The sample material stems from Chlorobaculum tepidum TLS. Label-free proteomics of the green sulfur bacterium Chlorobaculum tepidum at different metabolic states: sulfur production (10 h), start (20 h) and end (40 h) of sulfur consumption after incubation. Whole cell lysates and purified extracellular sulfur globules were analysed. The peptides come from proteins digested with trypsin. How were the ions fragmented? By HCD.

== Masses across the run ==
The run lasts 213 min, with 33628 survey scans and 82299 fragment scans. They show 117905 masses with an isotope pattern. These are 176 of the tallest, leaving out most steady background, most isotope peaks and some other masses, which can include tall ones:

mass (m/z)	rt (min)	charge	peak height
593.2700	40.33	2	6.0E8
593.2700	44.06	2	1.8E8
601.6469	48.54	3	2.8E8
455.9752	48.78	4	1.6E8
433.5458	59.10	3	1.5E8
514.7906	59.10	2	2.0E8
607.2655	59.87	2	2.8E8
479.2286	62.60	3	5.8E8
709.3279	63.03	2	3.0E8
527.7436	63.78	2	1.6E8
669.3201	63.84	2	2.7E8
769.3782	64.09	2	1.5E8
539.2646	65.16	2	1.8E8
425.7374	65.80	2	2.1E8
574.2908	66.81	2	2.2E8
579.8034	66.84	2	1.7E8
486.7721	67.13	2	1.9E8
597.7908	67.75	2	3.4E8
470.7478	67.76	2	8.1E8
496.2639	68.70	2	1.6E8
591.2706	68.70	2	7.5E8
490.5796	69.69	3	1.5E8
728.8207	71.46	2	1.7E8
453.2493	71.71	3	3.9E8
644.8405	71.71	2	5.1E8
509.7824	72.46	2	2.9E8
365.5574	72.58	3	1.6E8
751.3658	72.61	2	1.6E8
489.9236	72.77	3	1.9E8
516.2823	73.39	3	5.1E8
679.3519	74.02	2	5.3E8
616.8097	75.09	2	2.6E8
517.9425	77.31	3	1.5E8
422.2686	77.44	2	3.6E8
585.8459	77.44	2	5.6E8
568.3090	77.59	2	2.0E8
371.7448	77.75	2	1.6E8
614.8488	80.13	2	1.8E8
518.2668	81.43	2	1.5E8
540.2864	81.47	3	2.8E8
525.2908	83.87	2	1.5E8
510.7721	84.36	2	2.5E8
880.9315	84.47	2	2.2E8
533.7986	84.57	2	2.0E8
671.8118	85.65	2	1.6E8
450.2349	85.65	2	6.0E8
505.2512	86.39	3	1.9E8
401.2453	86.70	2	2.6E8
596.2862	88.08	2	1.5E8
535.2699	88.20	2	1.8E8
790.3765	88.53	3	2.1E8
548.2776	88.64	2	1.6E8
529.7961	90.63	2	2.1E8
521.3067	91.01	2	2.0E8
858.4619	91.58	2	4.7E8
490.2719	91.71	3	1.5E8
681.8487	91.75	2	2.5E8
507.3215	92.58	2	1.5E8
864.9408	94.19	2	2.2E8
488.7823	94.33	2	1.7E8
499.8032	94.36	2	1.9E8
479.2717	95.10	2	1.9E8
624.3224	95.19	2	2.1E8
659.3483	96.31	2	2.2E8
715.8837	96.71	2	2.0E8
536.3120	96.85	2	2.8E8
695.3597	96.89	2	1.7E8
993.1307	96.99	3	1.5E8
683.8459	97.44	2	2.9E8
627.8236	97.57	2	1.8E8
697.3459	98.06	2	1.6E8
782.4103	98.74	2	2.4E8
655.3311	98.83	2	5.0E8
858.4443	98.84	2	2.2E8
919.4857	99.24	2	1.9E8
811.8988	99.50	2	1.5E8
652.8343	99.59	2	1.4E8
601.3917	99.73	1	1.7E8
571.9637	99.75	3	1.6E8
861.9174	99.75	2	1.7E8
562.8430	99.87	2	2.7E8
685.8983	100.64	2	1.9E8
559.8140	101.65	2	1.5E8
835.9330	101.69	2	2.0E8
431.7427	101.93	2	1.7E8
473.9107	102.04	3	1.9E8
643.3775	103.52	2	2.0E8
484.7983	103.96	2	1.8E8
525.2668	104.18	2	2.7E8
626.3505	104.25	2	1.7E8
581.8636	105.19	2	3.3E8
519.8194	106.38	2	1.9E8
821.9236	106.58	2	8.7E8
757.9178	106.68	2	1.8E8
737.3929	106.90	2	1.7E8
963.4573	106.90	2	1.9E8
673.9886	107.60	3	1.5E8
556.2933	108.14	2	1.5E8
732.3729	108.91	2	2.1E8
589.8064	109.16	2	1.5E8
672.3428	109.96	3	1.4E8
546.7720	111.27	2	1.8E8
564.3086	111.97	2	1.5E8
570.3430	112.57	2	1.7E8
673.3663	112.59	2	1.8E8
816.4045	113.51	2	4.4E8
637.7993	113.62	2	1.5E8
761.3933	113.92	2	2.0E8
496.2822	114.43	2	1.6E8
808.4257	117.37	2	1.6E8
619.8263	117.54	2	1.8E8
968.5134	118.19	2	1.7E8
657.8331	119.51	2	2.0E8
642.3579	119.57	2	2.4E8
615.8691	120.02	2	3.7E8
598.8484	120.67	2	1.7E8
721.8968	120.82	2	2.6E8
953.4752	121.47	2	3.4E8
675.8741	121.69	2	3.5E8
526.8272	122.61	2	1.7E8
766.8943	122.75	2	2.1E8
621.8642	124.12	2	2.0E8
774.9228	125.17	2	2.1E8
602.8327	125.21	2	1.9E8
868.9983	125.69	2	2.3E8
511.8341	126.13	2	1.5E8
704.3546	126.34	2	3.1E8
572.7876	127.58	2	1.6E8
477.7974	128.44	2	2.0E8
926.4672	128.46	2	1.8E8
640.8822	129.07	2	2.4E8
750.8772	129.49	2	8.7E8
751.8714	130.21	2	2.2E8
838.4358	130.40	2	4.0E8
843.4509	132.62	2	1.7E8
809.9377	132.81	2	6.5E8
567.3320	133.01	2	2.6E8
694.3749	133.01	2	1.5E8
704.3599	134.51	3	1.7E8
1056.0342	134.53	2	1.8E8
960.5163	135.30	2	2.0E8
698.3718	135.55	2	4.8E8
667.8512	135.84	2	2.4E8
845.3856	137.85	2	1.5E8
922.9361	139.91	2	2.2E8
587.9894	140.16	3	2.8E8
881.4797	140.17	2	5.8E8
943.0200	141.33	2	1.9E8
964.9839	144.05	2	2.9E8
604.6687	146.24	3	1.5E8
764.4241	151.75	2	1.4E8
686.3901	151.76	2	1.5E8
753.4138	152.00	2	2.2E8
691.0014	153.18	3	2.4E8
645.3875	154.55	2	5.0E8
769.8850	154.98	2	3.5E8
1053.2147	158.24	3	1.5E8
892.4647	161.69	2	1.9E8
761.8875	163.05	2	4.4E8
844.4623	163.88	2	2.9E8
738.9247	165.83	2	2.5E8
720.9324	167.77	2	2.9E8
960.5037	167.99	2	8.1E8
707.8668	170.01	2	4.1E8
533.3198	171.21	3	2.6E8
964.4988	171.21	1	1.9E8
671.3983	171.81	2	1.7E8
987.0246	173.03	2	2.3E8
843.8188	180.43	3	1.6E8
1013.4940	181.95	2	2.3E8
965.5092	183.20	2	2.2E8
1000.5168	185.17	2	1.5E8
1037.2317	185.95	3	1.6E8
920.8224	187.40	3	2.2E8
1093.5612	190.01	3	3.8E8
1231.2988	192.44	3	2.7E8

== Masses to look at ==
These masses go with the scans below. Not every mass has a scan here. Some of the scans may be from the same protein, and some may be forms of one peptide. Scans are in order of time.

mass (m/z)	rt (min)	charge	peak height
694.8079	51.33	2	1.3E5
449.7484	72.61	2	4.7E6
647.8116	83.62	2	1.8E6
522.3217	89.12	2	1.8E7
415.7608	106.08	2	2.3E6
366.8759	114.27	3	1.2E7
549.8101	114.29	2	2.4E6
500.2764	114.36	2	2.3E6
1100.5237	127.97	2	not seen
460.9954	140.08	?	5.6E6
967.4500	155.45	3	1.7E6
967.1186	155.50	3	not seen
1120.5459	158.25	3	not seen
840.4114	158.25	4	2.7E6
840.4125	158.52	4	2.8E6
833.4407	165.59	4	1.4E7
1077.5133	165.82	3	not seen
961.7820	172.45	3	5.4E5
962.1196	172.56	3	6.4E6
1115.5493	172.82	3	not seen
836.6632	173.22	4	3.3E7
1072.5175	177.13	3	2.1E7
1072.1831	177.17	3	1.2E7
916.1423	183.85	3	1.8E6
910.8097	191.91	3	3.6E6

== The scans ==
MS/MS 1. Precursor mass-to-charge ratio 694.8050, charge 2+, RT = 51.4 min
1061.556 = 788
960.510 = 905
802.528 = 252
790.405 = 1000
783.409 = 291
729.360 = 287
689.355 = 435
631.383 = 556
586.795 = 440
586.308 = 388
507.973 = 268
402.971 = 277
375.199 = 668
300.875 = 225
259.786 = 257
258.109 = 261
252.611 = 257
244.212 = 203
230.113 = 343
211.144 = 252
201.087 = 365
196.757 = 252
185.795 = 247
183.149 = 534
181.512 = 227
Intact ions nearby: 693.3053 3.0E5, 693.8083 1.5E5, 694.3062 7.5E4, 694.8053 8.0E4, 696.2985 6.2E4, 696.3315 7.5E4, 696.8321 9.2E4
Marked peaks: none made
Sequence: none found

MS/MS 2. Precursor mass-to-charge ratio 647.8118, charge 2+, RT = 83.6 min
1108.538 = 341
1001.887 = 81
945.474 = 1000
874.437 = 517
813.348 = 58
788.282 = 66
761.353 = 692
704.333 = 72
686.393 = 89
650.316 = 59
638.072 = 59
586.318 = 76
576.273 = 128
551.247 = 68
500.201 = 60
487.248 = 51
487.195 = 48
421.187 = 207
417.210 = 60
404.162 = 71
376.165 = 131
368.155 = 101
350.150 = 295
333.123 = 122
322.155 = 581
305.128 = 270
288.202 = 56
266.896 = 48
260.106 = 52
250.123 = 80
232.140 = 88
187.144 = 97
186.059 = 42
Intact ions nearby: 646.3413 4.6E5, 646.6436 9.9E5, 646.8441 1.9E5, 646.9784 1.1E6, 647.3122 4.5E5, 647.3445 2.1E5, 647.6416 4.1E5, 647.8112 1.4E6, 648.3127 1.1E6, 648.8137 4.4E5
Marked peaks:
  232.140 y2 +GR
  576.273 y5 +TNE
  704.333 y6 +Q
  761.353 y7 +G
  874.437 y8 +L
  945.474 y9 +A
  1108.538 y10 +Y
  350.150 b2 +WY
  421.187 b3 +A
  322.155 a2
Sequence: WYALGQTNEGR
Probability correct: 0.99
Protein: BrnT family toxin (CT0821, Q8KE69)

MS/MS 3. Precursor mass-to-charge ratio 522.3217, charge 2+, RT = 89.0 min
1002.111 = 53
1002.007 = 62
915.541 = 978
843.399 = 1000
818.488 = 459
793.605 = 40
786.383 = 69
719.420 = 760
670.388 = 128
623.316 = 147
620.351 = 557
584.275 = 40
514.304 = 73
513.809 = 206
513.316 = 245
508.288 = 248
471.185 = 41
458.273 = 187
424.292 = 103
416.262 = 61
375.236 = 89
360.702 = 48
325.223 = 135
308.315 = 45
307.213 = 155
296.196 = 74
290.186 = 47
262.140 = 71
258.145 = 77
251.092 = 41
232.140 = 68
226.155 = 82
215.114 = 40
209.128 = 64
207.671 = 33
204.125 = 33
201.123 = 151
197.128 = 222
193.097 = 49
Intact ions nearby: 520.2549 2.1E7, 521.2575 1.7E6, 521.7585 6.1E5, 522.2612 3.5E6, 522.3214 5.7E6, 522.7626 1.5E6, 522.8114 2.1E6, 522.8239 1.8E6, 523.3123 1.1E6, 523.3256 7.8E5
Marked peaks:
  232.140 y2 +GR
  416.262 y4 +IA
  620.351 y6 +GF
  719.420 y7 +V
  818.488 y8 +V
  915.541 y9 +P
  458.273 y9++
  226.155 b2 +KP
  325.223 b3 +V
  424.292 b4 +V
  215.114 y2-NH3
  209.128 b2-NH3
  307.213 b3-H2O
  513.316 precursor-H2O++
  513.809 precursor-NH3++
  197.128 int(PV)
  296.196 int(PVV)
Sequence: KPVVGFIAGR
Probability correct: 0.99
Protein: Succinate--CoA ligase [ADP-forming] subunit alpha (sucD, Q8KFQ3)
Likely co-fragmented peptide: SIGYDYLGR/2 at m/z 522.26, with b2 201.123, b3 258.145, y4 508.288, y5 623.316, y6 786.383, y7 843.399

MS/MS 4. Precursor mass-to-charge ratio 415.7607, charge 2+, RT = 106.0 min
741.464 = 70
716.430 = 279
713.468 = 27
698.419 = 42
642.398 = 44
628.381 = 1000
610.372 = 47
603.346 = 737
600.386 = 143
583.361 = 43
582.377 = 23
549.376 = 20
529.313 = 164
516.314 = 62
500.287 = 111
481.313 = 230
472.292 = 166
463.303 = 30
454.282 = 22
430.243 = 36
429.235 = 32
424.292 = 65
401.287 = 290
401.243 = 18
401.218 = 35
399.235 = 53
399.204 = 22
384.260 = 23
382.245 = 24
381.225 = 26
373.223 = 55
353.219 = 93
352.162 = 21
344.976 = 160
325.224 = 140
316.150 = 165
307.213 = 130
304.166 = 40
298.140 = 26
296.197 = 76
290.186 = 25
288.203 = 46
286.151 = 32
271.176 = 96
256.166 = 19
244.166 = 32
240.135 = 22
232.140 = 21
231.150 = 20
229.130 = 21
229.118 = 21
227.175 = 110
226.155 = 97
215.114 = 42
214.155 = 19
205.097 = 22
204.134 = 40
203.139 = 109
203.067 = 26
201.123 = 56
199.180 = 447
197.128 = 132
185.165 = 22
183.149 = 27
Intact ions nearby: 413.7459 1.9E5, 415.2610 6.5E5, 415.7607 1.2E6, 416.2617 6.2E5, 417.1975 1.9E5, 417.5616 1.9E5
Relative to scan 3, the neutral mass is about 213.12 Da lighter. Shared peaks include scan 3's b2, b3 and b4. Moved by the same mass: scan 3's y4 to 203.139 (y2 here).
Marked peaks:
  203.139 y2 +IA
  226.155 b2 +KP
  325.224 b3 +V
  424.292 b4 +V
  481.313 b5 +G
  628.381 b6 +F
  741.464 b7 +I
  307.213 b3-H2O
  204.134 b4-NH3++
  463.303 b5-H2O
  610.372 b6-H2O
  600.386 a6
  713.468 a7
  256.166 int(VVG)
  296.197 int(PVV)
  304.166 int(VGF)
  353.219 int(PVVG)
  500.287 int(PVVGF)
Sequence: KPVVGFIA
Probability correct: 0.90
Protein: Succinate--CoA ligase [ADP-forming] subunit alpha (sucD, Q8KFQ3)
Likely co-fragmented peptide: ILSDLIR/2 at m/z 415.26, with b2 227.175, y2 288.203, y3 401.287, b4 429.235, y4 516.314, y5 603.346, y6 716.430

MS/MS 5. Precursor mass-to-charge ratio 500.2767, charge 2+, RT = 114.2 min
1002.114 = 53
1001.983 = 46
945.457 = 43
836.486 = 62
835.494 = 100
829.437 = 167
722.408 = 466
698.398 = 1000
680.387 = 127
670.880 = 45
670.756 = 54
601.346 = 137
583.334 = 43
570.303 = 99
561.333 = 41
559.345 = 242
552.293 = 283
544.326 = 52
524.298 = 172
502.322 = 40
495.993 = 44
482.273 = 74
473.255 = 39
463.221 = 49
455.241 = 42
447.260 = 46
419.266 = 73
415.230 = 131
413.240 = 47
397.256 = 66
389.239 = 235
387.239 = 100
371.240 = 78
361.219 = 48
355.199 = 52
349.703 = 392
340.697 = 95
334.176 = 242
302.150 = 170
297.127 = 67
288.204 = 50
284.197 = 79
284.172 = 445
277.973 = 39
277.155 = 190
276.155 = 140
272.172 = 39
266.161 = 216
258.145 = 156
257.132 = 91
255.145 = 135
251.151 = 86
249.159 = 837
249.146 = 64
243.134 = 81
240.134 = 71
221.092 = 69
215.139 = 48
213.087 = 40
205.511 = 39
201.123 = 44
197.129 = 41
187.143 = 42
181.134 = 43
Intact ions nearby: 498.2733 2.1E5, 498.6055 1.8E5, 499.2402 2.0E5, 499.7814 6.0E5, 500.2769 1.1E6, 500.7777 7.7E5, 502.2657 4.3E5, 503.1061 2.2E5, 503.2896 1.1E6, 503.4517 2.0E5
Marked peaks:
  284.172 y2 +HK
  397.256 y3 +I
  544.326 y4 +F
  601.346 y5 +G
  698.398 y6 +P
  349.703 y6++
  829.437 y7 +M
  302.150 b3 +GIM
  266.161 y2-H2O
  455.241 int(GFIH)
  552.293 int(PGFIH)
Sequence: GIMPGFIHK
Probability correct: 0.99
Protein: Succinate--CoA ligase [ADP-forming] subunit alpha (sucD, Q8KFQ3)

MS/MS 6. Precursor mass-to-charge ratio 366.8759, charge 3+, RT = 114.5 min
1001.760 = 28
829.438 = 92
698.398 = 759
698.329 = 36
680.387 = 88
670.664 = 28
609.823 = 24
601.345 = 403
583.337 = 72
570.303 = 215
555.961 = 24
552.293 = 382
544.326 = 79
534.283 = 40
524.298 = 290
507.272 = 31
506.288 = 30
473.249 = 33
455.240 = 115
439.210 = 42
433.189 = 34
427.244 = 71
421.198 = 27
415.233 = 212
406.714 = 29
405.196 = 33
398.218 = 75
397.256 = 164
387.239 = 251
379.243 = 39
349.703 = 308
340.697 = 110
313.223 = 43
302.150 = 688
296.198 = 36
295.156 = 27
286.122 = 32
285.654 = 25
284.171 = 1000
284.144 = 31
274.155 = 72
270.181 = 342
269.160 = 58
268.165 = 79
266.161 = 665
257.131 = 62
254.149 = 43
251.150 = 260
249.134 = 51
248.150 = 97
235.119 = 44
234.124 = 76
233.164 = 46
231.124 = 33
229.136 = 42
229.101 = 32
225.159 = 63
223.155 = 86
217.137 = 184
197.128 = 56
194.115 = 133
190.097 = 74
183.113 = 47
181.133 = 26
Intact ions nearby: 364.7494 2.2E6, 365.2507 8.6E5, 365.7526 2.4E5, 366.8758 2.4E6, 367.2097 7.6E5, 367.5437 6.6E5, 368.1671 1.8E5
Relative to scan 5, the neutral mass is about 99.07 Da heavier. The peaks in common include scan 5's y2, y3, y4, y5, y6, y6++ and y7.
Marked peaks:
  284.171 y2 +HK
  397.256 y3 +I
  544.326 y4 +F
  601.345 y5 +G
  698.398 y6 +P
  349.703 y6++
  829.438 y7 +M
  270.181 b3 +VGI
  266.161 y2-H2O
  379.243 y3-H2O
  286.122 int(MPG)
  302.150 int(PGF)
  398.218 int(FIH)
  415.233 int(PGFI)
  433.189 int(MPGF)
  455.240 int(GFIH)
  552.293 int(PGFIH)
Sequence: VGIMPGFIHK
Probability correct: 0.99
Protein: Succinate--CoA ligase [ADP-forming] subunit alpha (sucD, Q8KFQ3)

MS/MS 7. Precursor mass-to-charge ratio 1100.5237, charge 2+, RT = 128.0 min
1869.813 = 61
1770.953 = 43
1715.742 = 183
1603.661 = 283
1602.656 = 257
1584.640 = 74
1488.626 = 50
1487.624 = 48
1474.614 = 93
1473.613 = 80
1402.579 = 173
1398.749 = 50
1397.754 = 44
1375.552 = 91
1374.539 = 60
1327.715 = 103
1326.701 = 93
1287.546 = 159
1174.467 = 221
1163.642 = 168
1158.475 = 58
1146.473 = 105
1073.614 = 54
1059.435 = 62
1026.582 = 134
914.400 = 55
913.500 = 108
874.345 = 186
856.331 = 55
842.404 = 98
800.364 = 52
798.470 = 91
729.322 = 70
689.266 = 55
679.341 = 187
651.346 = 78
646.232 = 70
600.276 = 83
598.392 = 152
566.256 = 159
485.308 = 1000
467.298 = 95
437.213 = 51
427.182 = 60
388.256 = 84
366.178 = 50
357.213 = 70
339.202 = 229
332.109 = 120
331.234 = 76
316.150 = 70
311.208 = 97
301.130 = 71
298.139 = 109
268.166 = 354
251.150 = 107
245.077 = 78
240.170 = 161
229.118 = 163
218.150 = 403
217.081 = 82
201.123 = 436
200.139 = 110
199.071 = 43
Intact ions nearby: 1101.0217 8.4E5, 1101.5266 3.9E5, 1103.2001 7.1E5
Marked peaks:
  218.150 y2 +AK
  331.234 y3 +L
  1869.813 b16
  200.139 y2-H2O
  201.123 y2-NH3
Sequence: [Acetyl]-M[Oxidation]NLFTGITGFQWDEGNLAK
Probability correct: 0.60
Protein: BrnT family toxin (CT0821, Q8KE69), if the peptide is right

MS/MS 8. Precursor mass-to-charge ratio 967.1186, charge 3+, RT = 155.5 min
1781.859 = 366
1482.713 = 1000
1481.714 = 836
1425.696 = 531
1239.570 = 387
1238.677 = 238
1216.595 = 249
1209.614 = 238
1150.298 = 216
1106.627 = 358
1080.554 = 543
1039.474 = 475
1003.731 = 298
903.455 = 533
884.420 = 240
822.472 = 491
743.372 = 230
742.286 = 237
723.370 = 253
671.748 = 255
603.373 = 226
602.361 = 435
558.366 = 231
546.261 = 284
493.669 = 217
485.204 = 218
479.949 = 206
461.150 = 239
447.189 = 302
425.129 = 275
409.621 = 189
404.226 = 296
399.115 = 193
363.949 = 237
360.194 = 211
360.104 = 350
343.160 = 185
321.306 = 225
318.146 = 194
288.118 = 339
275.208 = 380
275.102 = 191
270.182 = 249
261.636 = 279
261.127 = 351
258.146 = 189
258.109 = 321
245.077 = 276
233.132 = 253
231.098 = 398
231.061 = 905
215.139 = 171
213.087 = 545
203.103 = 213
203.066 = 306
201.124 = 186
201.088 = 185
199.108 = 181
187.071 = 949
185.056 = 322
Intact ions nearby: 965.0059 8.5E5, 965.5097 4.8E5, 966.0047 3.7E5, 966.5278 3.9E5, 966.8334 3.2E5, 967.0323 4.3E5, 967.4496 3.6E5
Marked peaks:
  275.208 y2 +KK
  822.472 y7
  1080.554 y9 +EE
  1481.714 y14
  231.061 b2 +DD
  360.104 b3 +E
  461.150 b4 +T
  742.286 b7-H2O
  203.066 a2
  270.182 int(GLV)
  288.118 int(TEG)
  318.146 int(M[Oxidation]IG)
  360.194 int(LVM[Oxidation])
  447.189 int(M[Oxidation]IGE)
  1482.713 y14 M+1
Sequence: DDETEGLVM[Oxidation]IGEIGGSAEEEAAEYIKK
Probability correct: 0.90
Protein: Succinate--CoA ligase [ADP-forming] subunit alpha (sucD, Q8KFQ3)

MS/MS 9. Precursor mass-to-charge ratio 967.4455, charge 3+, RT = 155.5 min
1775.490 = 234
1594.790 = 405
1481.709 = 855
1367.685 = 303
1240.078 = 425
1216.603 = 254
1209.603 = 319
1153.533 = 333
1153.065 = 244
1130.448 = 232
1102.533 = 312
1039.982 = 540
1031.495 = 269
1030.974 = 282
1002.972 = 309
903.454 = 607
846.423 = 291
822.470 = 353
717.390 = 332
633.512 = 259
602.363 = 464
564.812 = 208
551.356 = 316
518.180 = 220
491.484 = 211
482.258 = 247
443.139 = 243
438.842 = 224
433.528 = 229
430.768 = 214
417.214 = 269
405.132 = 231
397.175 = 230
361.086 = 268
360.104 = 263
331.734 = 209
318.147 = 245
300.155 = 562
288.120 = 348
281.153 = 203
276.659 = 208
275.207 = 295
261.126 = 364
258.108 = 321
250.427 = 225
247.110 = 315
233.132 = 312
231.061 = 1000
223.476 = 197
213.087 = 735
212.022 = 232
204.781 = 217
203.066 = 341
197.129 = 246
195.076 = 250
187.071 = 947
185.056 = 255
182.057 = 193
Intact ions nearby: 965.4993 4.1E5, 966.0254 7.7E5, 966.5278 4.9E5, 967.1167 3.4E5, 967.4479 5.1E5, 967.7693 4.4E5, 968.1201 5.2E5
Marked peaks:
  275.207 y2 +KK
  551.356 y4 +YI
  822.470 y7 +AAE
  1209.603 y10 +EEE
  1367.685 y12 +SA
  1481.709 y14 +GG
  1594.790 y15 +I
  231.061 b2 +DD
  360.104 b3 +E
  443.139 b4-H2O
  203.066 a2
  288.120 int(TEG)
  300.155 int(EGL)
  318.147 int(M[Oxidation]IG)
  417.214 int(GLVM[Oxidation])
Sequence: DDETEGLVM[Oxidation]IGEIGGSAEEEAAEYIKK as its M+1 isotope
Probability correct: 0.90
Protein: Succinate--CoA ligase [ADP-forming] subunit alpha (sucD, Q8KFQ3)

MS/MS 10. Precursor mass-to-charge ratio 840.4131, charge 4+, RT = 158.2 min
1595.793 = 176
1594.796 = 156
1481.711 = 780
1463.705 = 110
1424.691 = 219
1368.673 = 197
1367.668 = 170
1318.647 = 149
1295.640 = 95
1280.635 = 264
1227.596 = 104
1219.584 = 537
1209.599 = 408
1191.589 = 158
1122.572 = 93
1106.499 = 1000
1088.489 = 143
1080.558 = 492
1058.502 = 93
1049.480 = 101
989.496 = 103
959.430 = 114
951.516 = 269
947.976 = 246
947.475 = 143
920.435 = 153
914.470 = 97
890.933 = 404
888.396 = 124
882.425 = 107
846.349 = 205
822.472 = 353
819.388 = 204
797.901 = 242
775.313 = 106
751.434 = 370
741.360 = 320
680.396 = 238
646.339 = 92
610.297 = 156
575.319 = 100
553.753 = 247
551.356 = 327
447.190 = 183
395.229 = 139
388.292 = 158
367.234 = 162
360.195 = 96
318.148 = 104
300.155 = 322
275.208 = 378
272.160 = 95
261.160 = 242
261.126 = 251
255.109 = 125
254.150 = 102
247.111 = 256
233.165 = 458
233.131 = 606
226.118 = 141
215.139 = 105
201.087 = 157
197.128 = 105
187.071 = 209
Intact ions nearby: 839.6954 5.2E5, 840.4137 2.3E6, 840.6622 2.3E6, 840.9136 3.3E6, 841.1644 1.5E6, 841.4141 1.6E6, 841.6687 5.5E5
Relative to scan 8, this peptide measures about 459.29 Da heavier. Recurring here: that scan's y2, y7, y9 and y14. Shifted by that mass: that scan's b3 to 819.388 (b7 here), b4 to 920.435 (b8 here).
Marked peaks:
  275.208 y2 +KK
  388.292 y3 +I
  551.356 y4 +Y
  680.396 y5 +E
  751.434 y6 +A
  822.472 y7 +A
  951.516 y8 +E
  1080.558 y9 +E
  1209.599 y10 +E
  1280.635 y11 +A
  1367.668 y12 +S
  1424.691 y13 +G
  1481.711 y14 +G
  741.360 y14++
  1594.796 y15 +I
  797.901 y15++
  890.933 y17++ +GE
  947.475 y18++ +I
  261.160 b2 +LF
  575.319 b5 +AKD
  819.388 b7 +DE
  920.435 b8 +T
  1049.480 b9 +E
  1106.499 b10 +G
  553.753 b10++
  1219.584 b11 +L
  610.297 b11++
  1318.647 b12 +V
  1191.589 y10-H2O
  1463.705 y14-H2O
  882.425 y17-NH3++
  1088.489 b10-H2O
  233.165 a2
  187.071 int(EG)
  201.087 int(AE)
  233.131 int(M[Oxidation]I-CO)
  247.111 int(VM[Oxidation])
  261.126 int(M[Oxidation]I)
  300.155 int(EGL)
  318.148 int(M[Oxidation]IG)
  360.195 int(LVM[Oxidation])
  447.190 int(M[Oxidation]IGE)
  947.976 y18++ M+1
  1368.673 y12 M+1
  1595.793 y15 M+1
Sequence: LFAKDDETEGLVM[Oxidation]IGEIGGSAEEEAAEYIKK
Probability correct: 0.99
Protein: Succinate--CoA ligase [ADP-forming] subunit alpha (sucD, Q8KFQ3)

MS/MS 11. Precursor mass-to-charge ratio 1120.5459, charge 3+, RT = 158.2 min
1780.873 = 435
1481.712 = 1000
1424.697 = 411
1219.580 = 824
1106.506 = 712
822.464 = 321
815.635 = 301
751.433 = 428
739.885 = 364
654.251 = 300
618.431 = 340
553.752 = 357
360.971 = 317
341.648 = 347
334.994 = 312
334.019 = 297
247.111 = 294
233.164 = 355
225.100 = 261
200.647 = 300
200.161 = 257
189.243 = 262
Marked peaks:
  751.433 y6
  822.464 y7 +A
  1424.697 y13
  1481.712 y14 +G
  1780.873 y17 +GEI
  1106.506 b10
  553.752 b10++
  1219.580 b11 +L
  233.164 a2
  247.111 int(VM[Oxidation])
Sequence: LFAKDDETEGLVM[Oxidation]IGEIGGSAEEEAAEYIKK as its M+1 isotope
Probability correct: 0.60
Protein: Succinate--CoA ligase [ADP-forming] subunit alpha (sucD, Q8KFQ3), if the peptide is right

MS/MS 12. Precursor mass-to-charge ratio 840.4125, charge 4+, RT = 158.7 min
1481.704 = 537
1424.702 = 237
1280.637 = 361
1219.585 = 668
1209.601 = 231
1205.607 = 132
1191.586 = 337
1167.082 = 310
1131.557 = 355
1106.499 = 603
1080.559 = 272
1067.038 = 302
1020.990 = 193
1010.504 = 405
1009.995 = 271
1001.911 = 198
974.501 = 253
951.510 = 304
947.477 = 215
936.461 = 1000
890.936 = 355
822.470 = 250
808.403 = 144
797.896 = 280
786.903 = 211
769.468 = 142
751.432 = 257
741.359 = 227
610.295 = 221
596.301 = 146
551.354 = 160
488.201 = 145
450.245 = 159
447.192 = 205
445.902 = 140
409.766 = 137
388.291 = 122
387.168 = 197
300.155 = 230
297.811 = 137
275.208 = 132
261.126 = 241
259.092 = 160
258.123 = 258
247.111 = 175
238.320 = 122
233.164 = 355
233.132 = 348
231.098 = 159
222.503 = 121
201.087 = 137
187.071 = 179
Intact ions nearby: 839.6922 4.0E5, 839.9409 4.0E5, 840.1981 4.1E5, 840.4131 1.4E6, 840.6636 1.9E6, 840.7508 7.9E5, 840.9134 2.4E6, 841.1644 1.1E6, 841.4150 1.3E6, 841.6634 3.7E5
Same precursor as scan 10. Recurring here: scan 10's y10, y11, y13, y14, y14++, y15++, y17++ and y18++.
Marked peaks:
  275.208 y2 +KK
  388.291 y3 +I
  551.354 y4 +Y
  751.432 y6 +AE
  822.470 y7 +A
  951.510 y8 +E
  1080.559 y9 +E
  1209.601 y10 +E
  1280.637 y11 +A
  1424.702 y13 +GS
  1481.704 y14 +G
  741.359 y14++
  797.896 y15++ +I
  890.936 y17++ +GE
  947.477 y18++ +I
  1020.990 y19++ +M[Oxidation]
  1106.499 b10
  1219.585 b11 +L
  610.295 b11++
  1191.586 y10-H2O
  596.301 y10-H2O++
  233.164 a2
  187.071 int(EG)
  201.087 int(AE)
  231.098 int(ET)
  233.132 int(M[Oxidation]I-CO)
  247.111 int(VM[Oxidation])
  259.092 int(EE)
  261.126 int(M[Oxidation]I)
  300.155 int(EGL)
  447.192 int(M[Oxidation]IGE)
  488.201 int(KDDE)
Sequence: LFAKDDETEGLVM[Oxidation]IGEIGGSAEEEAAEYIKK
Probability correct: 0.99
Protein: Succinate--CoA ligase [ADP-forming] subunit alpha (sucD, Q8KFQ3)

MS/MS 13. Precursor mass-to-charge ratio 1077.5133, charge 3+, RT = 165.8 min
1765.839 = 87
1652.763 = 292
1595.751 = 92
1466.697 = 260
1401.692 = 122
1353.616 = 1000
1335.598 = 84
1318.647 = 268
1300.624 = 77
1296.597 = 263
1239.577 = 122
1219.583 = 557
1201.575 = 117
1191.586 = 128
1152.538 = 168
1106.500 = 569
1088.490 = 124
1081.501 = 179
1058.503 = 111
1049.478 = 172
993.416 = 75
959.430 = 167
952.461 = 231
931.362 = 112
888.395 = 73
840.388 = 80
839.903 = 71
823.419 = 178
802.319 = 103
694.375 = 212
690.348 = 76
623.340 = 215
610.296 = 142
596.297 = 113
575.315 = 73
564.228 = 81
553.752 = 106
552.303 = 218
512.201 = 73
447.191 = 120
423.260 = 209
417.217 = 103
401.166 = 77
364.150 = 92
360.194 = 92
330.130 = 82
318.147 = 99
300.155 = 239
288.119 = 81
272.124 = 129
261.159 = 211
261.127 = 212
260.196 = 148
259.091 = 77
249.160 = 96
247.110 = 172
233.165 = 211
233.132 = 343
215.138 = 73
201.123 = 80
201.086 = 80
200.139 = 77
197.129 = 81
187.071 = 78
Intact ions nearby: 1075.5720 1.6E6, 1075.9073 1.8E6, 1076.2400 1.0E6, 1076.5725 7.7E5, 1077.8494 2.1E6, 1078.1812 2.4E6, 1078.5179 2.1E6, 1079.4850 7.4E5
Relative to scan 12, the neutral mass is about 128.10 Da lighter. The peaks in common include that scan's b10, b11 and b11++. Shifted by that mass: that scan's y3 to 260.196 (y2 here), y4 to 423.260 (y3 here), y6 to 623.340 (y5 here), y7 to 694.375 (y6 here), y8 to 823.419 (y7 here).
Marked peaks:
  260.196 y2 +IK
  423.260 y3 +Y
  552.303 y4 +E
  623.340 y5 +A
  694.375 y6 +A
  823.419 y7 +E
  952.461 y8 +E
  1081.501 y9 +E
  1152.538 y10 +A
  1239.577 y11 +S
  1296.597 y12 +G
  1353.616 y13 +G
  1466.697 y14 +I
  1595.751 y15 +E
  1652.763 y16 +G
  1765.839 y17 +I
  261.159 b2 +LF
  575.315 b5 +AKD
  690.348 b6 +D
  1049.478 b9 +ETE
  1106.500 b10 +G
  553.752 b10++
  1219.583 b11 +L
  610.296 b11++
  1318.647 b12 +V
  1335.598 y13-H2O
  1088.490 b10-H2O
  1201.575 b11-H2O
  1401.692 b13-CH4SO
  233.165 a2
  1191.586 a11
  187.071 int(EG)
  200.139 int(AK)
  201.086 int(AE)
  233.132 int(M[Oxidation]I-CO)
  247.110 int(VM[Oxidation])
  259.091 int(EE)
  261.127 int(M[Oxidation]I)
  272.124 int(EAA)
  288.119 int(TEG)
  300.155 int(EGL)
  318.147 int(M[Oxidation]IG)
  330.130 int(AEE)
  360.194 int(LVM[Oxidation])
  364.150 int(AEY)
  401.166 int(EEAA)
  417.217 int(GLVM[Oxidation])
  447.191 int(M[Oxidation]IGE)
Sequence: LFAKDDETEGLVM[Oxidation]IGEIGGSAEEEAAEYIK
Probability correct: 0.99
Protein: Succinate--CoA ligase [ADP-forming] subunit alpha (sucD, Q8KFQ3)

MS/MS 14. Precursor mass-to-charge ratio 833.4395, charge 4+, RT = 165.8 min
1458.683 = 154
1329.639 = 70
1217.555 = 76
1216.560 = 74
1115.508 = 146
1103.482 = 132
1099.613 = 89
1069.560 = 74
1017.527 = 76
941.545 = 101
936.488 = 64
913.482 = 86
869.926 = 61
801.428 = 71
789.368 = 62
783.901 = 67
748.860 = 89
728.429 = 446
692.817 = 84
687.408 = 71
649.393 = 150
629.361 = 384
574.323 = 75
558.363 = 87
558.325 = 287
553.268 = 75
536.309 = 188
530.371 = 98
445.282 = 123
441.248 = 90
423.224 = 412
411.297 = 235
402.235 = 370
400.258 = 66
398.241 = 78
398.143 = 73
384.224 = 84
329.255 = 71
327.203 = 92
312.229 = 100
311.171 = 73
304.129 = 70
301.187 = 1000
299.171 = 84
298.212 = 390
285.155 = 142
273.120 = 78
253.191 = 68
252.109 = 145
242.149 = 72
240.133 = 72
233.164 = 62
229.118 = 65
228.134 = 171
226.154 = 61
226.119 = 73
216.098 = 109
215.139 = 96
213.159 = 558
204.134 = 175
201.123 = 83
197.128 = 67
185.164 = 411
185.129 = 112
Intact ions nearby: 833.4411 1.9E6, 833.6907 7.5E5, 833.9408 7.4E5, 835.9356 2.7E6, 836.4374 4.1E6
Marked peaks:
  204.134 y2 +GK
  301.187 y3 +P
  402.235 y4 +T
  558.325 y6 +GV
  629.361 y7 +A
  728.429 y8 +V
  941.545 y10 +NV
  1099.613 y12 +GT
  213.159 b2 +LV
  312.229 b3 +V
  913.482 b18++
  384.224 y4-H2O
  242.149 y5-H2O++
  783.901 b16-H2O++
  185.164 a2
  197.128 int(IT-H2O)
  201.123 int(VT)
  215.139 int(IT)
  216.098 int(SQ)
  228.134 int(VQ)
  273.120 int(GTN)
  285.155 int(VQG)
  299.171 int(QGI)
  327.203 int(VVQ)
  398.241 int(VQGI)
Sequence: LVVQGITGGEGTFHTSQILEYGTNVVAGVTPGK as its M+1 isotope
Probability correct: 0.90
Protein: Succinate--CoA ligase [ADP-forming] subunit alpha (sucD, Q8KFQ3)

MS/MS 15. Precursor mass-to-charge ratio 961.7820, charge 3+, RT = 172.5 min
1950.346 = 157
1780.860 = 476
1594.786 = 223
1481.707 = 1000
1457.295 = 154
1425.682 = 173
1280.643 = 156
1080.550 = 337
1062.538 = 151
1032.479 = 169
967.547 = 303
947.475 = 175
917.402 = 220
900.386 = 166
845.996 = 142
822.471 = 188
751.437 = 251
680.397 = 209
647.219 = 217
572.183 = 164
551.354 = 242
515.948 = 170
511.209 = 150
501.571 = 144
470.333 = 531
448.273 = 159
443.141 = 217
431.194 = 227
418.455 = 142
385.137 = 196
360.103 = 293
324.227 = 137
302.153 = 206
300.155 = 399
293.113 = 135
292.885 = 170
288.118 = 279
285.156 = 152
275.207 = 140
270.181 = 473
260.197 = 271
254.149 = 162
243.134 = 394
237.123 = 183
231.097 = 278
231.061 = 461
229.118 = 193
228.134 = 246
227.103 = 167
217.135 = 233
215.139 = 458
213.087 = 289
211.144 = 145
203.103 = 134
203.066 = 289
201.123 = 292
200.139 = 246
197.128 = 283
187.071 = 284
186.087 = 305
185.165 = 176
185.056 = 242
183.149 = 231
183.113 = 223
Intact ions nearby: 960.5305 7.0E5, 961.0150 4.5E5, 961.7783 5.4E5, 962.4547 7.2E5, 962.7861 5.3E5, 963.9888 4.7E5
Against scan 8, the neutral mass is about 16.01 Da lighter. The peaks in common include that scan's b2, b3, y2, y7, y9 and y14.
Marked peaks:
  275.207 y2 +KK
  551.354 y4 +YI
  680.397 y5 +E
  751.437 y6 +A
  822.471 y7 +A
  1080.550 y9 +EE
  1280.643 y11 +AE
  1481.707 y14 +GGS
  1594.786 y15 +I
  1780.860 y17 +GE
  947.475 y18++ +I
  1062.538 y20++ +VM
  231.061 b2 +DD
  360.103 b3 +E
  647.219 b6 +TEG
  443.141 b4-H2O
  572.183 b5-H2O
  203.066 a2
  228.134 int(IGG)
  270.181 int(GLV)
  288.118 int(TEG)
  300.155 int(EGL)
  302.153 int(MIG)
  431.194 int(MIGE)
Sequence: DDETEGLVMIGEIGGSAEEEAAEYIKK
Probability correct: 0.99
Protein: Succinate--CoA ligase [ADP-forming] subunit alpha (sucD, Q8KFQ3)

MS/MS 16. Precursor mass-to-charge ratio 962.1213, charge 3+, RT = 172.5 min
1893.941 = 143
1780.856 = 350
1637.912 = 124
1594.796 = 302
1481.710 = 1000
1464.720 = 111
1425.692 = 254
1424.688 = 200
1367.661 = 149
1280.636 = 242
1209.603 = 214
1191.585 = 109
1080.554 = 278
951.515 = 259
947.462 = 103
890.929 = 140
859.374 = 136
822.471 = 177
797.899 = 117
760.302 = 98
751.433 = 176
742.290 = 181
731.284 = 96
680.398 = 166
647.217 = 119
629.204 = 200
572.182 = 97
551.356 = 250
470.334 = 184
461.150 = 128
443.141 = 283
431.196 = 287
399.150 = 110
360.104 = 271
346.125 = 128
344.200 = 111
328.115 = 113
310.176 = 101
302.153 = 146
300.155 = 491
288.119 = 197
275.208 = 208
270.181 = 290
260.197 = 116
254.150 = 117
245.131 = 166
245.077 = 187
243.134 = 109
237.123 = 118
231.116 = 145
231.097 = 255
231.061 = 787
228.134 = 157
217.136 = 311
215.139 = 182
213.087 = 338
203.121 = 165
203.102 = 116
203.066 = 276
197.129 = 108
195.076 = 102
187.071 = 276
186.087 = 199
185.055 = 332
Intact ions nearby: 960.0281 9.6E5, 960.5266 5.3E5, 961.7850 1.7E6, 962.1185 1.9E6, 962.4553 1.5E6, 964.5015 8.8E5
Marked peaks:
  275.208 y2 +KK
  551.356 y4 +YI
  680.398 y5 +E
  751.433 y6 +A
  822.471 y7 +A
  951.515 y8 +E
  1080.554 y9 +E
  1209.603 y10 +E
  1280.636 y11 +A
  1367.661 y12 +S
  1424.688 y13 +G
  1481.710 y14 +G
  1594.796 y15 +I
  797.899 y15++
  1780.856 y17 +GE
  890.929 y17++
  1893.941 y18 +I
  231.061 b2 +DD
  360.104 b3 +E
  461.150 b4 +T
  647.217 b6 +EG
  760.302 b7 +L
  859.374 b8 +V
  1191.585 y10-H2O
  443.141 b4-H2O
  572.182 b5-H2O
  629.204 b6-H2O
  742.290 b7-H2O
  203.066 a2
  187.071 int(EG)
  203.102 int(ET-CO)
  203.121 int(VM-CO)
  213.087 int(ET-H2O)
  215.139 int(EI-CO)
  217.136 int(MI-CO)
  228.134 int(IGG)
  231.097 int(ET)
  231.116 int(VM)
  243.134 int(EI)
  245.077 int(DE)
  245.131 int(MI)
  270.181 int(GLV)
  288.119 int(TEG)
  300.155 int(EGL)
  302.153 int(MIG)
  328.115 int(DET-H2O)
  344.200 int(LVM)
  346.125 int(DET)
  431.196 int(MIGE)
  1425.692 y13 M+1
Sequence: DDETEGLVMIGEIGGSAEEEAAEYIKK as its M+1 isotope
Probability correct: 0.99
Protein: Succinate--CoA ligase [ADP-forming] subunit alpha (sucD, Q8KFQ3)

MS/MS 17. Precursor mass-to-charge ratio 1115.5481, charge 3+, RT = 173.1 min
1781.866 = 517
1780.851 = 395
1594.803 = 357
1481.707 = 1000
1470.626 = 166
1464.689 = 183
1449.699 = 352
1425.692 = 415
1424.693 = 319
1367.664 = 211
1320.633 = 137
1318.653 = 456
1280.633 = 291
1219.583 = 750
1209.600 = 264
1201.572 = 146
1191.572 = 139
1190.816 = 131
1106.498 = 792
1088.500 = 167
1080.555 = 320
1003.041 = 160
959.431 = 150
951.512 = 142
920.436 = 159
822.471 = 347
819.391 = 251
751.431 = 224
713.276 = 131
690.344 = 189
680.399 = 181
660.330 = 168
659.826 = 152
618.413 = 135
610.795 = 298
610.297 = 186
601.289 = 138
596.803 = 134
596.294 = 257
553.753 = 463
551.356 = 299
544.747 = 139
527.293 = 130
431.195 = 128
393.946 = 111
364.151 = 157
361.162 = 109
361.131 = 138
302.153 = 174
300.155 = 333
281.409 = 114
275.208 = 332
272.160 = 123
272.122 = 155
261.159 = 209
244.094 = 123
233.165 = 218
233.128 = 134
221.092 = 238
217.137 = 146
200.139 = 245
Marked peaks:
  275.208 y2 +KK
  551.356 y4 +YI
  680.399 y5 +E
  751.431 y6 +A
  822.471 y7 +A
  951.512 y8 +E
  1080.555 y9 +E
  1209.600 y10 +E
  1280.633 y11 +A
  1367.664 y12 +S
  1424.693 y13 +G
  1481.707 y14 +G
  1594.803 y15 +I
  1780.851 y17 +GE
  261.159 b2 +LF
  690.344 b6
  819.391 b7 +E
  920.436 b8 +T
  1106.498 b10 +EG
  553.753 b10++
  1219.583 b11 +L
  610.297 b11++
  1318.653 b12 +V
  659.826 b12++
  1449.699 b13 +M
  1191.572 y10-H2O
  596.294 y10-H2O++
  1464.689 y14-NH3
  1088.500 b10-H2O
  544.747 b10-H2O++
  1201.572 b11-H2O
  601.289 b11-H2O++
  233.165 a2
  200.139 int(AK)
  272.122 int(EAA)
  300.155 int(EGL)
  302.153 int(MIG)
  364.151 int(AEY)
  431.195 int(MIGE)
  610.795 b11++ M+1
  660.330 b12++ M+1
  1425.692 y13 M+1
  1781.866 y17 M+1
Sequence: LFAKDDETEGLVMIGEIGGSAEEEAAEYIKK as its M+2 isotope
Probability correct: 0.99
Protein: Succinate--CoA ligase [ADP-forming] subunit alpha (sucD, Q8KFQ3)

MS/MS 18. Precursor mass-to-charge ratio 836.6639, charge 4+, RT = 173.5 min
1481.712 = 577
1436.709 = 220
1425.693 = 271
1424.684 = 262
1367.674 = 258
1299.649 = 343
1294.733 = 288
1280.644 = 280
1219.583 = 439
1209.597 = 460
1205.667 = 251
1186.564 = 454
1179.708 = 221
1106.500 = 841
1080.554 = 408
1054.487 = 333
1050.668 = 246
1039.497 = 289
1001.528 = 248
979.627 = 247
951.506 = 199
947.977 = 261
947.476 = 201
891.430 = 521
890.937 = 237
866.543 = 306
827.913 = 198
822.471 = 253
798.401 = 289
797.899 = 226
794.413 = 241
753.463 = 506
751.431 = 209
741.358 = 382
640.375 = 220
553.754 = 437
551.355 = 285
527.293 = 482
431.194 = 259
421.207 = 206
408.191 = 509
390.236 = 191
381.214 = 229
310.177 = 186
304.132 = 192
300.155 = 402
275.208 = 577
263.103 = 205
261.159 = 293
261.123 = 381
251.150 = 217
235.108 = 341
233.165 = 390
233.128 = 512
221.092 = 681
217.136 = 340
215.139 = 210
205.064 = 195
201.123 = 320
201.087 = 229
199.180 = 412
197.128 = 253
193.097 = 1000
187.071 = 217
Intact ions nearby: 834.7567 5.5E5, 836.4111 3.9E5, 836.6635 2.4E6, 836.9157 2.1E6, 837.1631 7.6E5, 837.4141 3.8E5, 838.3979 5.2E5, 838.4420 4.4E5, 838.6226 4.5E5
Marked peaks:
  275.208 y2 +KK
  551.355 y4 +YI
  751.431 y6 +AE
  251.150 y6+++
  822.471 y7 +A
  951.506 y8 +E
  1080.554 y9 +E
  1209.597 y10 +E
  1280.644 y11 +A
  1367.674 y12 +S
  1424.684 y13 +G
  1481.712 y14 +G
  741.358 y14++
  797.899 y15++ +I
  890.937 y17++ +GE
  947.476 y18++ +I
  261.159 b2 +LF
  1106.500 b10
  553.754 b10++
  1219.583 b11 +L
  233.165 a2
  300.155 int(EGL)
  431.194 int(MIGE)
  798.401 y15++ M+1
  947.977 y18++ M+1
  1425.693 y13 M+1
Sequence: LFAKDDETEGLVMIGEIGGSAEEEAAEYIKK as its M+1 isotope
Probability correct: 0.99
Protein: Succinate--CoA ligase [ADP-forming] subunit alpha (sucD, Q8KFQ3)

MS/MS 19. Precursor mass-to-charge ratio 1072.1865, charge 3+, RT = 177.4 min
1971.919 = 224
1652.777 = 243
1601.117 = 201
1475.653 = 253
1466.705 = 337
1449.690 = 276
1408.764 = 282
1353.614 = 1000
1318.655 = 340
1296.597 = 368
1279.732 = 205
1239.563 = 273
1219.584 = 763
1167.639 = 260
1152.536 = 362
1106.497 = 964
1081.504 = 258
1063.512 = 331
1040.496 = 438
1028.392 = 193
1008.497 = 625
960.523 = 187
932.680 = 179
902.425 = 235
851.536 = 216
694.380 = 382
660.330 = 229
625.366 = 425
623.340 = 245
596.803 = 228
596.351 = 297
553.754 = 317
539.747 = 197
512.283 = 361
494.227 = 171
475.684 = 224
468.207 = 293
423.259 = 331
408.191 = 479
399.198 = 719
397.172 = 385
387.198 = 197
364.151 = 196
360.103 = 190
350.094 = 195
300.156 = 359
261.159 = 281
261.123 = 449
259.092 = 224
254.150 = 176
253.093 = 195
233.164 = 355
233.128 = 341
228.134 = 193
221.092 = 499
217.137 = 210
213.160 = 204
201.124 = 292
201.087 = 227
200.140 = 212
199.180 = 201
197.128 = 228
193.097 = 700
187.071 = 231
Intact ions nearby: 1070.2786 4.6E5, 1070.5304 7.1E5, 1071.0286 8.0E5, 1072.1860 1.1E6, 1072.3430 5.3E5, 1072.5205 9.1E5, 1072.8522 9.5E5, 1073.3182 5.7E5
Relative to scan 13, this peptide measures about 15.98 Da lighter. The peaks in common include that scan's y6, y9, y10, y11, y12, y13, y14 and y16.
Marked peaks:
  423.259 y3 +YIK
  623.340 y5 +AE
  694.380 y6 +A
  1081.504 y9 +EEE
  1152.536 y10 +A
  1239.563 y11 +S
  1296.597 y12 +G
  1353.614 y13 +G
  1466.705 y14 +I
  1652.777 y16 +GE
  261.159 b2 +LF
  1106.497 b10
  553.754 b10++
  1219.584 b11 +L
  1318.655 b12 +V
  1449.690 b13 +M
  902.425 b8-H2O
  233.164 a2
  228.134 int(IGG)
  300.156 int(EGL)
  360.103 int(DDE)
  364.151 int(AEY)
Sequence: LFAKDDETEGLVMIGEIGGSAEEEAAEYIK
Probability correct: 0.99
Protein: Succinate--CoA ligase [ADP-forming] subunit alpha (sucD, Q8KFQ3)
Likely co-fragmented peptide: GYLSPYFVTNSETM[Oxidation]EAELDEALILIHDK/3 at m/z 1072.19, with b2 221.092, y3 399.198, y4 512.283, y5 625.366, y7 851.536, y11 1279.732, y12 1408.764

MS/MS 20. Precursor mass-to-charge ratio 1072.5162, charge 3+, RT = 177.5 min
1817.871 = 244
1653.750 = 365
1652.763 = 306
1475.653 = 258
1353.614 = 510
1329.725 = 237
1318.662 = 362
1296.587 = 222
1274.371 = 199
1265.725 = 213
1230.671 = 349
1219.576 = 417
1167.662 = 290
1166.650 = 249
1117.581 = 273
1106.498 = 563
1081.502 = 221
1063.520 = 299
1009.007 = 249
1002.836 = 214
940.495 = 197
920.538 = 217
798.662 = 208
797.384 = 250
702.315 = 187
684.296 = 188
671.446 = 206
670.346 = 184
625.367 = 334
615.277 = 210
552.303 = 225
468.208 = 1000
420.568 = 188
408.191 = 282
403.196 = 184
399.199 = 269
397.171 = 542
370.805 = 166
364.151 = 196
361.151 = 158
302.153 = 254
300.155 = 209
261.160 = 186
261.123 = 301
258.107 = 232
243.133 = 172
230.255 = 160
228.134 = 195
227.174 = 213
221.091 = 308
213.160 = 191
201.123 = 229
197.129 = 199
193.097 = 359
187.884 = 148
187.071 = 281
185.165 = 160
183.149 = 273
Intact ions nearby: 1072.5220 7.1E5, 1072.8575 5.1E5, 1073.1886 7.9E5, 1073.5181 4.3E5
Marked peaks:
  552.303 y4
  1081.502 y9
  1296.587 y12 +GSA
  1353.614 y13 +G
  1652.763 y16 +GEI
  261.160 b2 +LF
  1106.498 b10
  1219.576 b11 +L
  1318.662 b12 +V
Sequence: LFAKDDETEGLVMIGEIGGSAEEEAAEYIK as its M+1 isotope
Probability correct: 0.90
Protein: Succinate--CoA ligase [ADP-forming] subunit alpha (sucD, Q8KFQ3)

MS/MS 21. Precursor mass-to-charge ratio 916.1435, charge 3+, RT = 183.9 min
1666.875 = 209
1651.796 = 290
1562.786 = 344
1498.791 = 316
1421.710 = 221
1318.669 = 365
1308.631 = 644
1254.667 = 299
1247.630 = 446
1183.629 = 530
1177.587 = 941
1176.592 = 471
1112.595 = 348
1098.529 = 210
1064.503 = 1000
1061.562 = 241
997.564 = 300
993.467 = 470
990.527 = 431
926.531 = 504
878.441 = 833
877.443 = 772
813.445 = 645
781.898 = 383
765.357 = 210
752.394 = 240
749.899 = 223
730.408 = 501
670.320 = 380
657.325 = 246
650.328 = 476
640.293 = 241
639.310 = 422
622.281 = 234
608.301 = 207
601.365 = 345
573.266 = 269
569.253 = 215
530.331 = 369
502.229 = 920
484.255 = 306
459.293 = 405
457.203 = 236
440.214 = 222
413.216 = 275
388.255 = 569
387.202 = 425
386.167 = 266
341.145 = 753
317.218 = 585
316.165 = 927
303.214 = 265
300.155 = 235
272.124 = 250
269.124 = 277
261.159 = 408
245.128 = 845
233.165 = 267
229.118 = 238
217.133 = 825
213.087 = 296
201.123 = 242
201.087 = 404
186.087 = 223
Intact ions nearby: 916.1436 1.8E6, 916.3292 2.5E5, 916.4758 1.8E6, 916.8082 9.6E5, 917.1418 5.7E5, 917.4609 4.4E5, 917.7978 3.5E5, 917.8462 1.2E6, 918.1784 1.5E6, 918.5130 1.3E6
Marked peaks:
  317.218 y3 +GLK
  388.255 y4 +A
  459.293 y5 +A
  530.331 y6 +A
  601.365 y7 +A
  730.408 y8 +E
  877.443 y9 +M[Oxidation]
  990.527 y10 +I
  1061.562 y11 +A
  1176.592 y12 +D
  1247.630 y13 +A
  1318.669 y14 +A
  1562.786 y16 +PF
  781.898 y16++
  201.087 b2 +AE
  272.124 b3 +A
  386.167 b4 +N
  457.203 b5 +A
  657.325 b7 +TV
  813.445 y9-CH4SO
  926.531 y10-CH4SO
  997.564 y11-CH4SO
  1112.595 y12-CH4SO
  1183.629 y13-CH4SO
  1254.667 y14-CH4SO
  1498.791 y16-CH4SO
  749.899 y16-CH4SO++
  1666.875 y18-CH4SO
  639.310 b7-H2O
  640.293 b7-NH3
  752.394 b8-H2O
  300.155 int(DAI)
  316.165 int(APF)
  387.202 int(APFA)
  413.216 int(PAPF)
  484.255 int(PAPFA)
  502.229 int(PFAAD)
  573.266 int(PFAADA)
  878.441 y9 M+1
Sequence: AEANATVIFVPAPFAADAIM[Oxidation]EAAAAGLK
Probability correct: 0.99
Protein: Succinate--CoA ligase [ADP-forming] subunit alpha (sucD, Q8KFQ3)

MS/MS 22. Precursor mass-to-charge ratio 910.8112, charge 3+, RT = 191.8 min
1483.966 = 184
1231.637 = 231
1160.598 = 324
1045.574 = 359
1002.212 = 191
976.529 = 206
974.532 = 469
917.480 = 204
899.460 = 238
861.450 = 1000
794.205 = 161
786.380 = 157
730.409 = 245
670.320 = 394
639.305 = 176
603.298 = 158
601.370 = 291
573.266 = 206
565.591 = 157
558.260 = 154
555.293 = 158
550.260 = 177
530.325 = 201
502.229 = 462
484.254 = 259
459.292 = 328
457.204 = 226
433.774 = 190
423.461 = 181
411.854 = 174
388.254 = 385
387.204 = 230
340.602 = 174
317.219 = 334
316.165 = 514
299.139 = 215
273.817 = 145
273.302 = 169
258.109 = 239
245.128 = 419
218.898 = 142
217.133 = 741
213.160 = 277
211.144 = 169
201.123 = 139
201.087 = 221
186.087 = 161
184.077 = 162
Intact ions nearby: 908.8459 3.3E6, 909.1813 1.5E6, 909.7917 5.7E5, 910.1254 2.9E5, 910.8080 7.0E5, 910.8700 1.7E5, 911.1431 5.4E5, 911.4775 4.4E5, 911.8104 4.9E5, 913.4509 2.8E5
Relative to scan 21, the neutral mass is about 16.00 Da lighter. Recurring here: scan 21's b2, b5, y3, y4, y5, y6, y7 and y8. Moved by the same mass: that scan's y9 to 861.450, y10 to 974.532, y11 to 1045.574, y12 to 1160.598, y13 to 1231.637.
Marked peaks:
  317.219 y3 +GLK
  388.254 y4 +A
  459.292 y5 +A
  530.325 y6 +A
  601.370 y7 +A
  730.409 y8 +E
  861.450 y9 +M
  974.532 y10 +I
  1045.574 y11 +A
  1160.598 y12 +D
  1231.637 y13 +A
  201.087 b2 +AE
  457.204 b5 +ANA
  558.260 b6 +T
  917.480 b9 +VIF
  639.305 b7-H2O
  899.460 b9-H2O
  186.087 int(AN)
  201.123 int(TV)
  213.160 int(VI)
  217.133 int(PF-CO)
  245.128 int(PF)
  258.109 int(AAD)
  316.165 int(APF)
  387.204 int(APFA)
  484.254 int(PAPFA)
  502.229 int(PFAAD)
  555.293 int(PAPFAA)
  573.266 int(PFAADA)
Sequence: AEANATVIFVPAPFAADAIMEAAAAGLK
Probability correct: 0.99
Protein: Succinate--CoA ligase [ADP-forming] subunit alpha (sucD, Q8KFQ3)

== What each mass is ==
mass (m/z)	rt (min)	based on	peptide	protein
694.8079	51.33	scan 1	unlabelled	-
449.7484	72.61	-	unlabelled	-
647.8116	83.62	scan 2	WYALGQTNEGR	BrnT family toxin (Q8KE69)
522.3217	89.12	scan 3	KPVVGFIAGR	sucD
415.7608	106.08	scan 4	KPVVGFIA	sucD
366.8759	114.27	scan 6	VGIMPGFIHK	sucD
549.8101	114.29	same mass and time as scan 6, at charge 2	VGIMPGFIHK	sucD
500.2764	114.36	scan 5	GIMPGFIHK	sucD
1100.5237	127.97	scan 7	[Acetyl]-M[Oxidation]NLFTGITGFQWDEGNLAK (uncertain)	BrnT family toxin (Q8KE69), if the peptide is right
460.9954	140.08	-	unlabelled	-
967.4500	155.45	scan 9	DDETEGLVM[Oxidation]IGEIGGSAEEEAAEYIKK as its M+1 isotope	sucD
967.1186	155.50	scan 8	DDETEGLVM[Oxidation]IGEIGGSAEEEAAEYIKK	sucD
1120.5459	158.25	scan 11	LFAKDDETEGLVM[Oxidation]IGEIGGSAEEEAAEYIKK as its M+1 isotope (uncertain)	sucD, if the peptide is right
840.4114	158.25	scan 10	LFAKDDETEGLVM[Oxidation]IGEIGGSAEEEAAEYIKK	sucD
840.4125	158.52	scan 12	LFAKDDETEGLVM[Oxidation]IGEIGGSAEEEAAEYIKK	sucD
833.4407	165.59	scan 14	LVVQGITGGEGTFHTSQILEYGTNVVAGVTPGK as its M+1 isotope	sucD
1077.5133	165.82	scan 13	LFAKDDETEGLVM[Oxidation]IGEIGGSAEEEAAEYIK	sucD
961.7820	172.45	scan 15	DDETEGLVMIGEIGGSAEEEAAEYIKK	sucD
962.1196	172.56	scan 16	DDETEGLVMIGEIGGSAEEEAAEYIKK as its M+1 isotope	sucD
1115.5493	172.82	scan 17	LFAKDDETEGLVMIGEIGGSAEEEAAEYIKK as its M+2 isotope	sucD
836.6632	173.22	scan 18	LFAKDDETEGLVMIGEIGGSAEEEAAEYIKK as its M+1 isotope	sucD
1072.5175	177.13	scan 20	LFAKDDETEGLVMIGEIGGSAEEEAAEYIK as its M+1 isotope	sucD
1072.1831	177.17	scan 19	LFAKDDETEGLVMIGEIGGSAEEEAAEYIK	sucD
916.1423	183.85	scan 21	AEANATVIFVPAPFAADAIM[Oxidation]EAAAAGLK	sucD
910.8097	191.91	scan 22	AEANATVIFVPAPFAADAIMEAAAAGLK	sucD

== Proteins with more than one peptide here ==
- Scans 3, 4, 5, 6, 8, 9, 10, 12, 13, 14, 15, 16, 17, 18, 19, 20, 21 and 22: 9 peptides of Succinate--CoA ligase [ADP-forming] subunit alpha (sucD, Q8KFQ3). These scans cover residues 11-43, 73-100, 144-153, 203-233 and 237-246 of its 300 residues. Scan 11 may belong here too.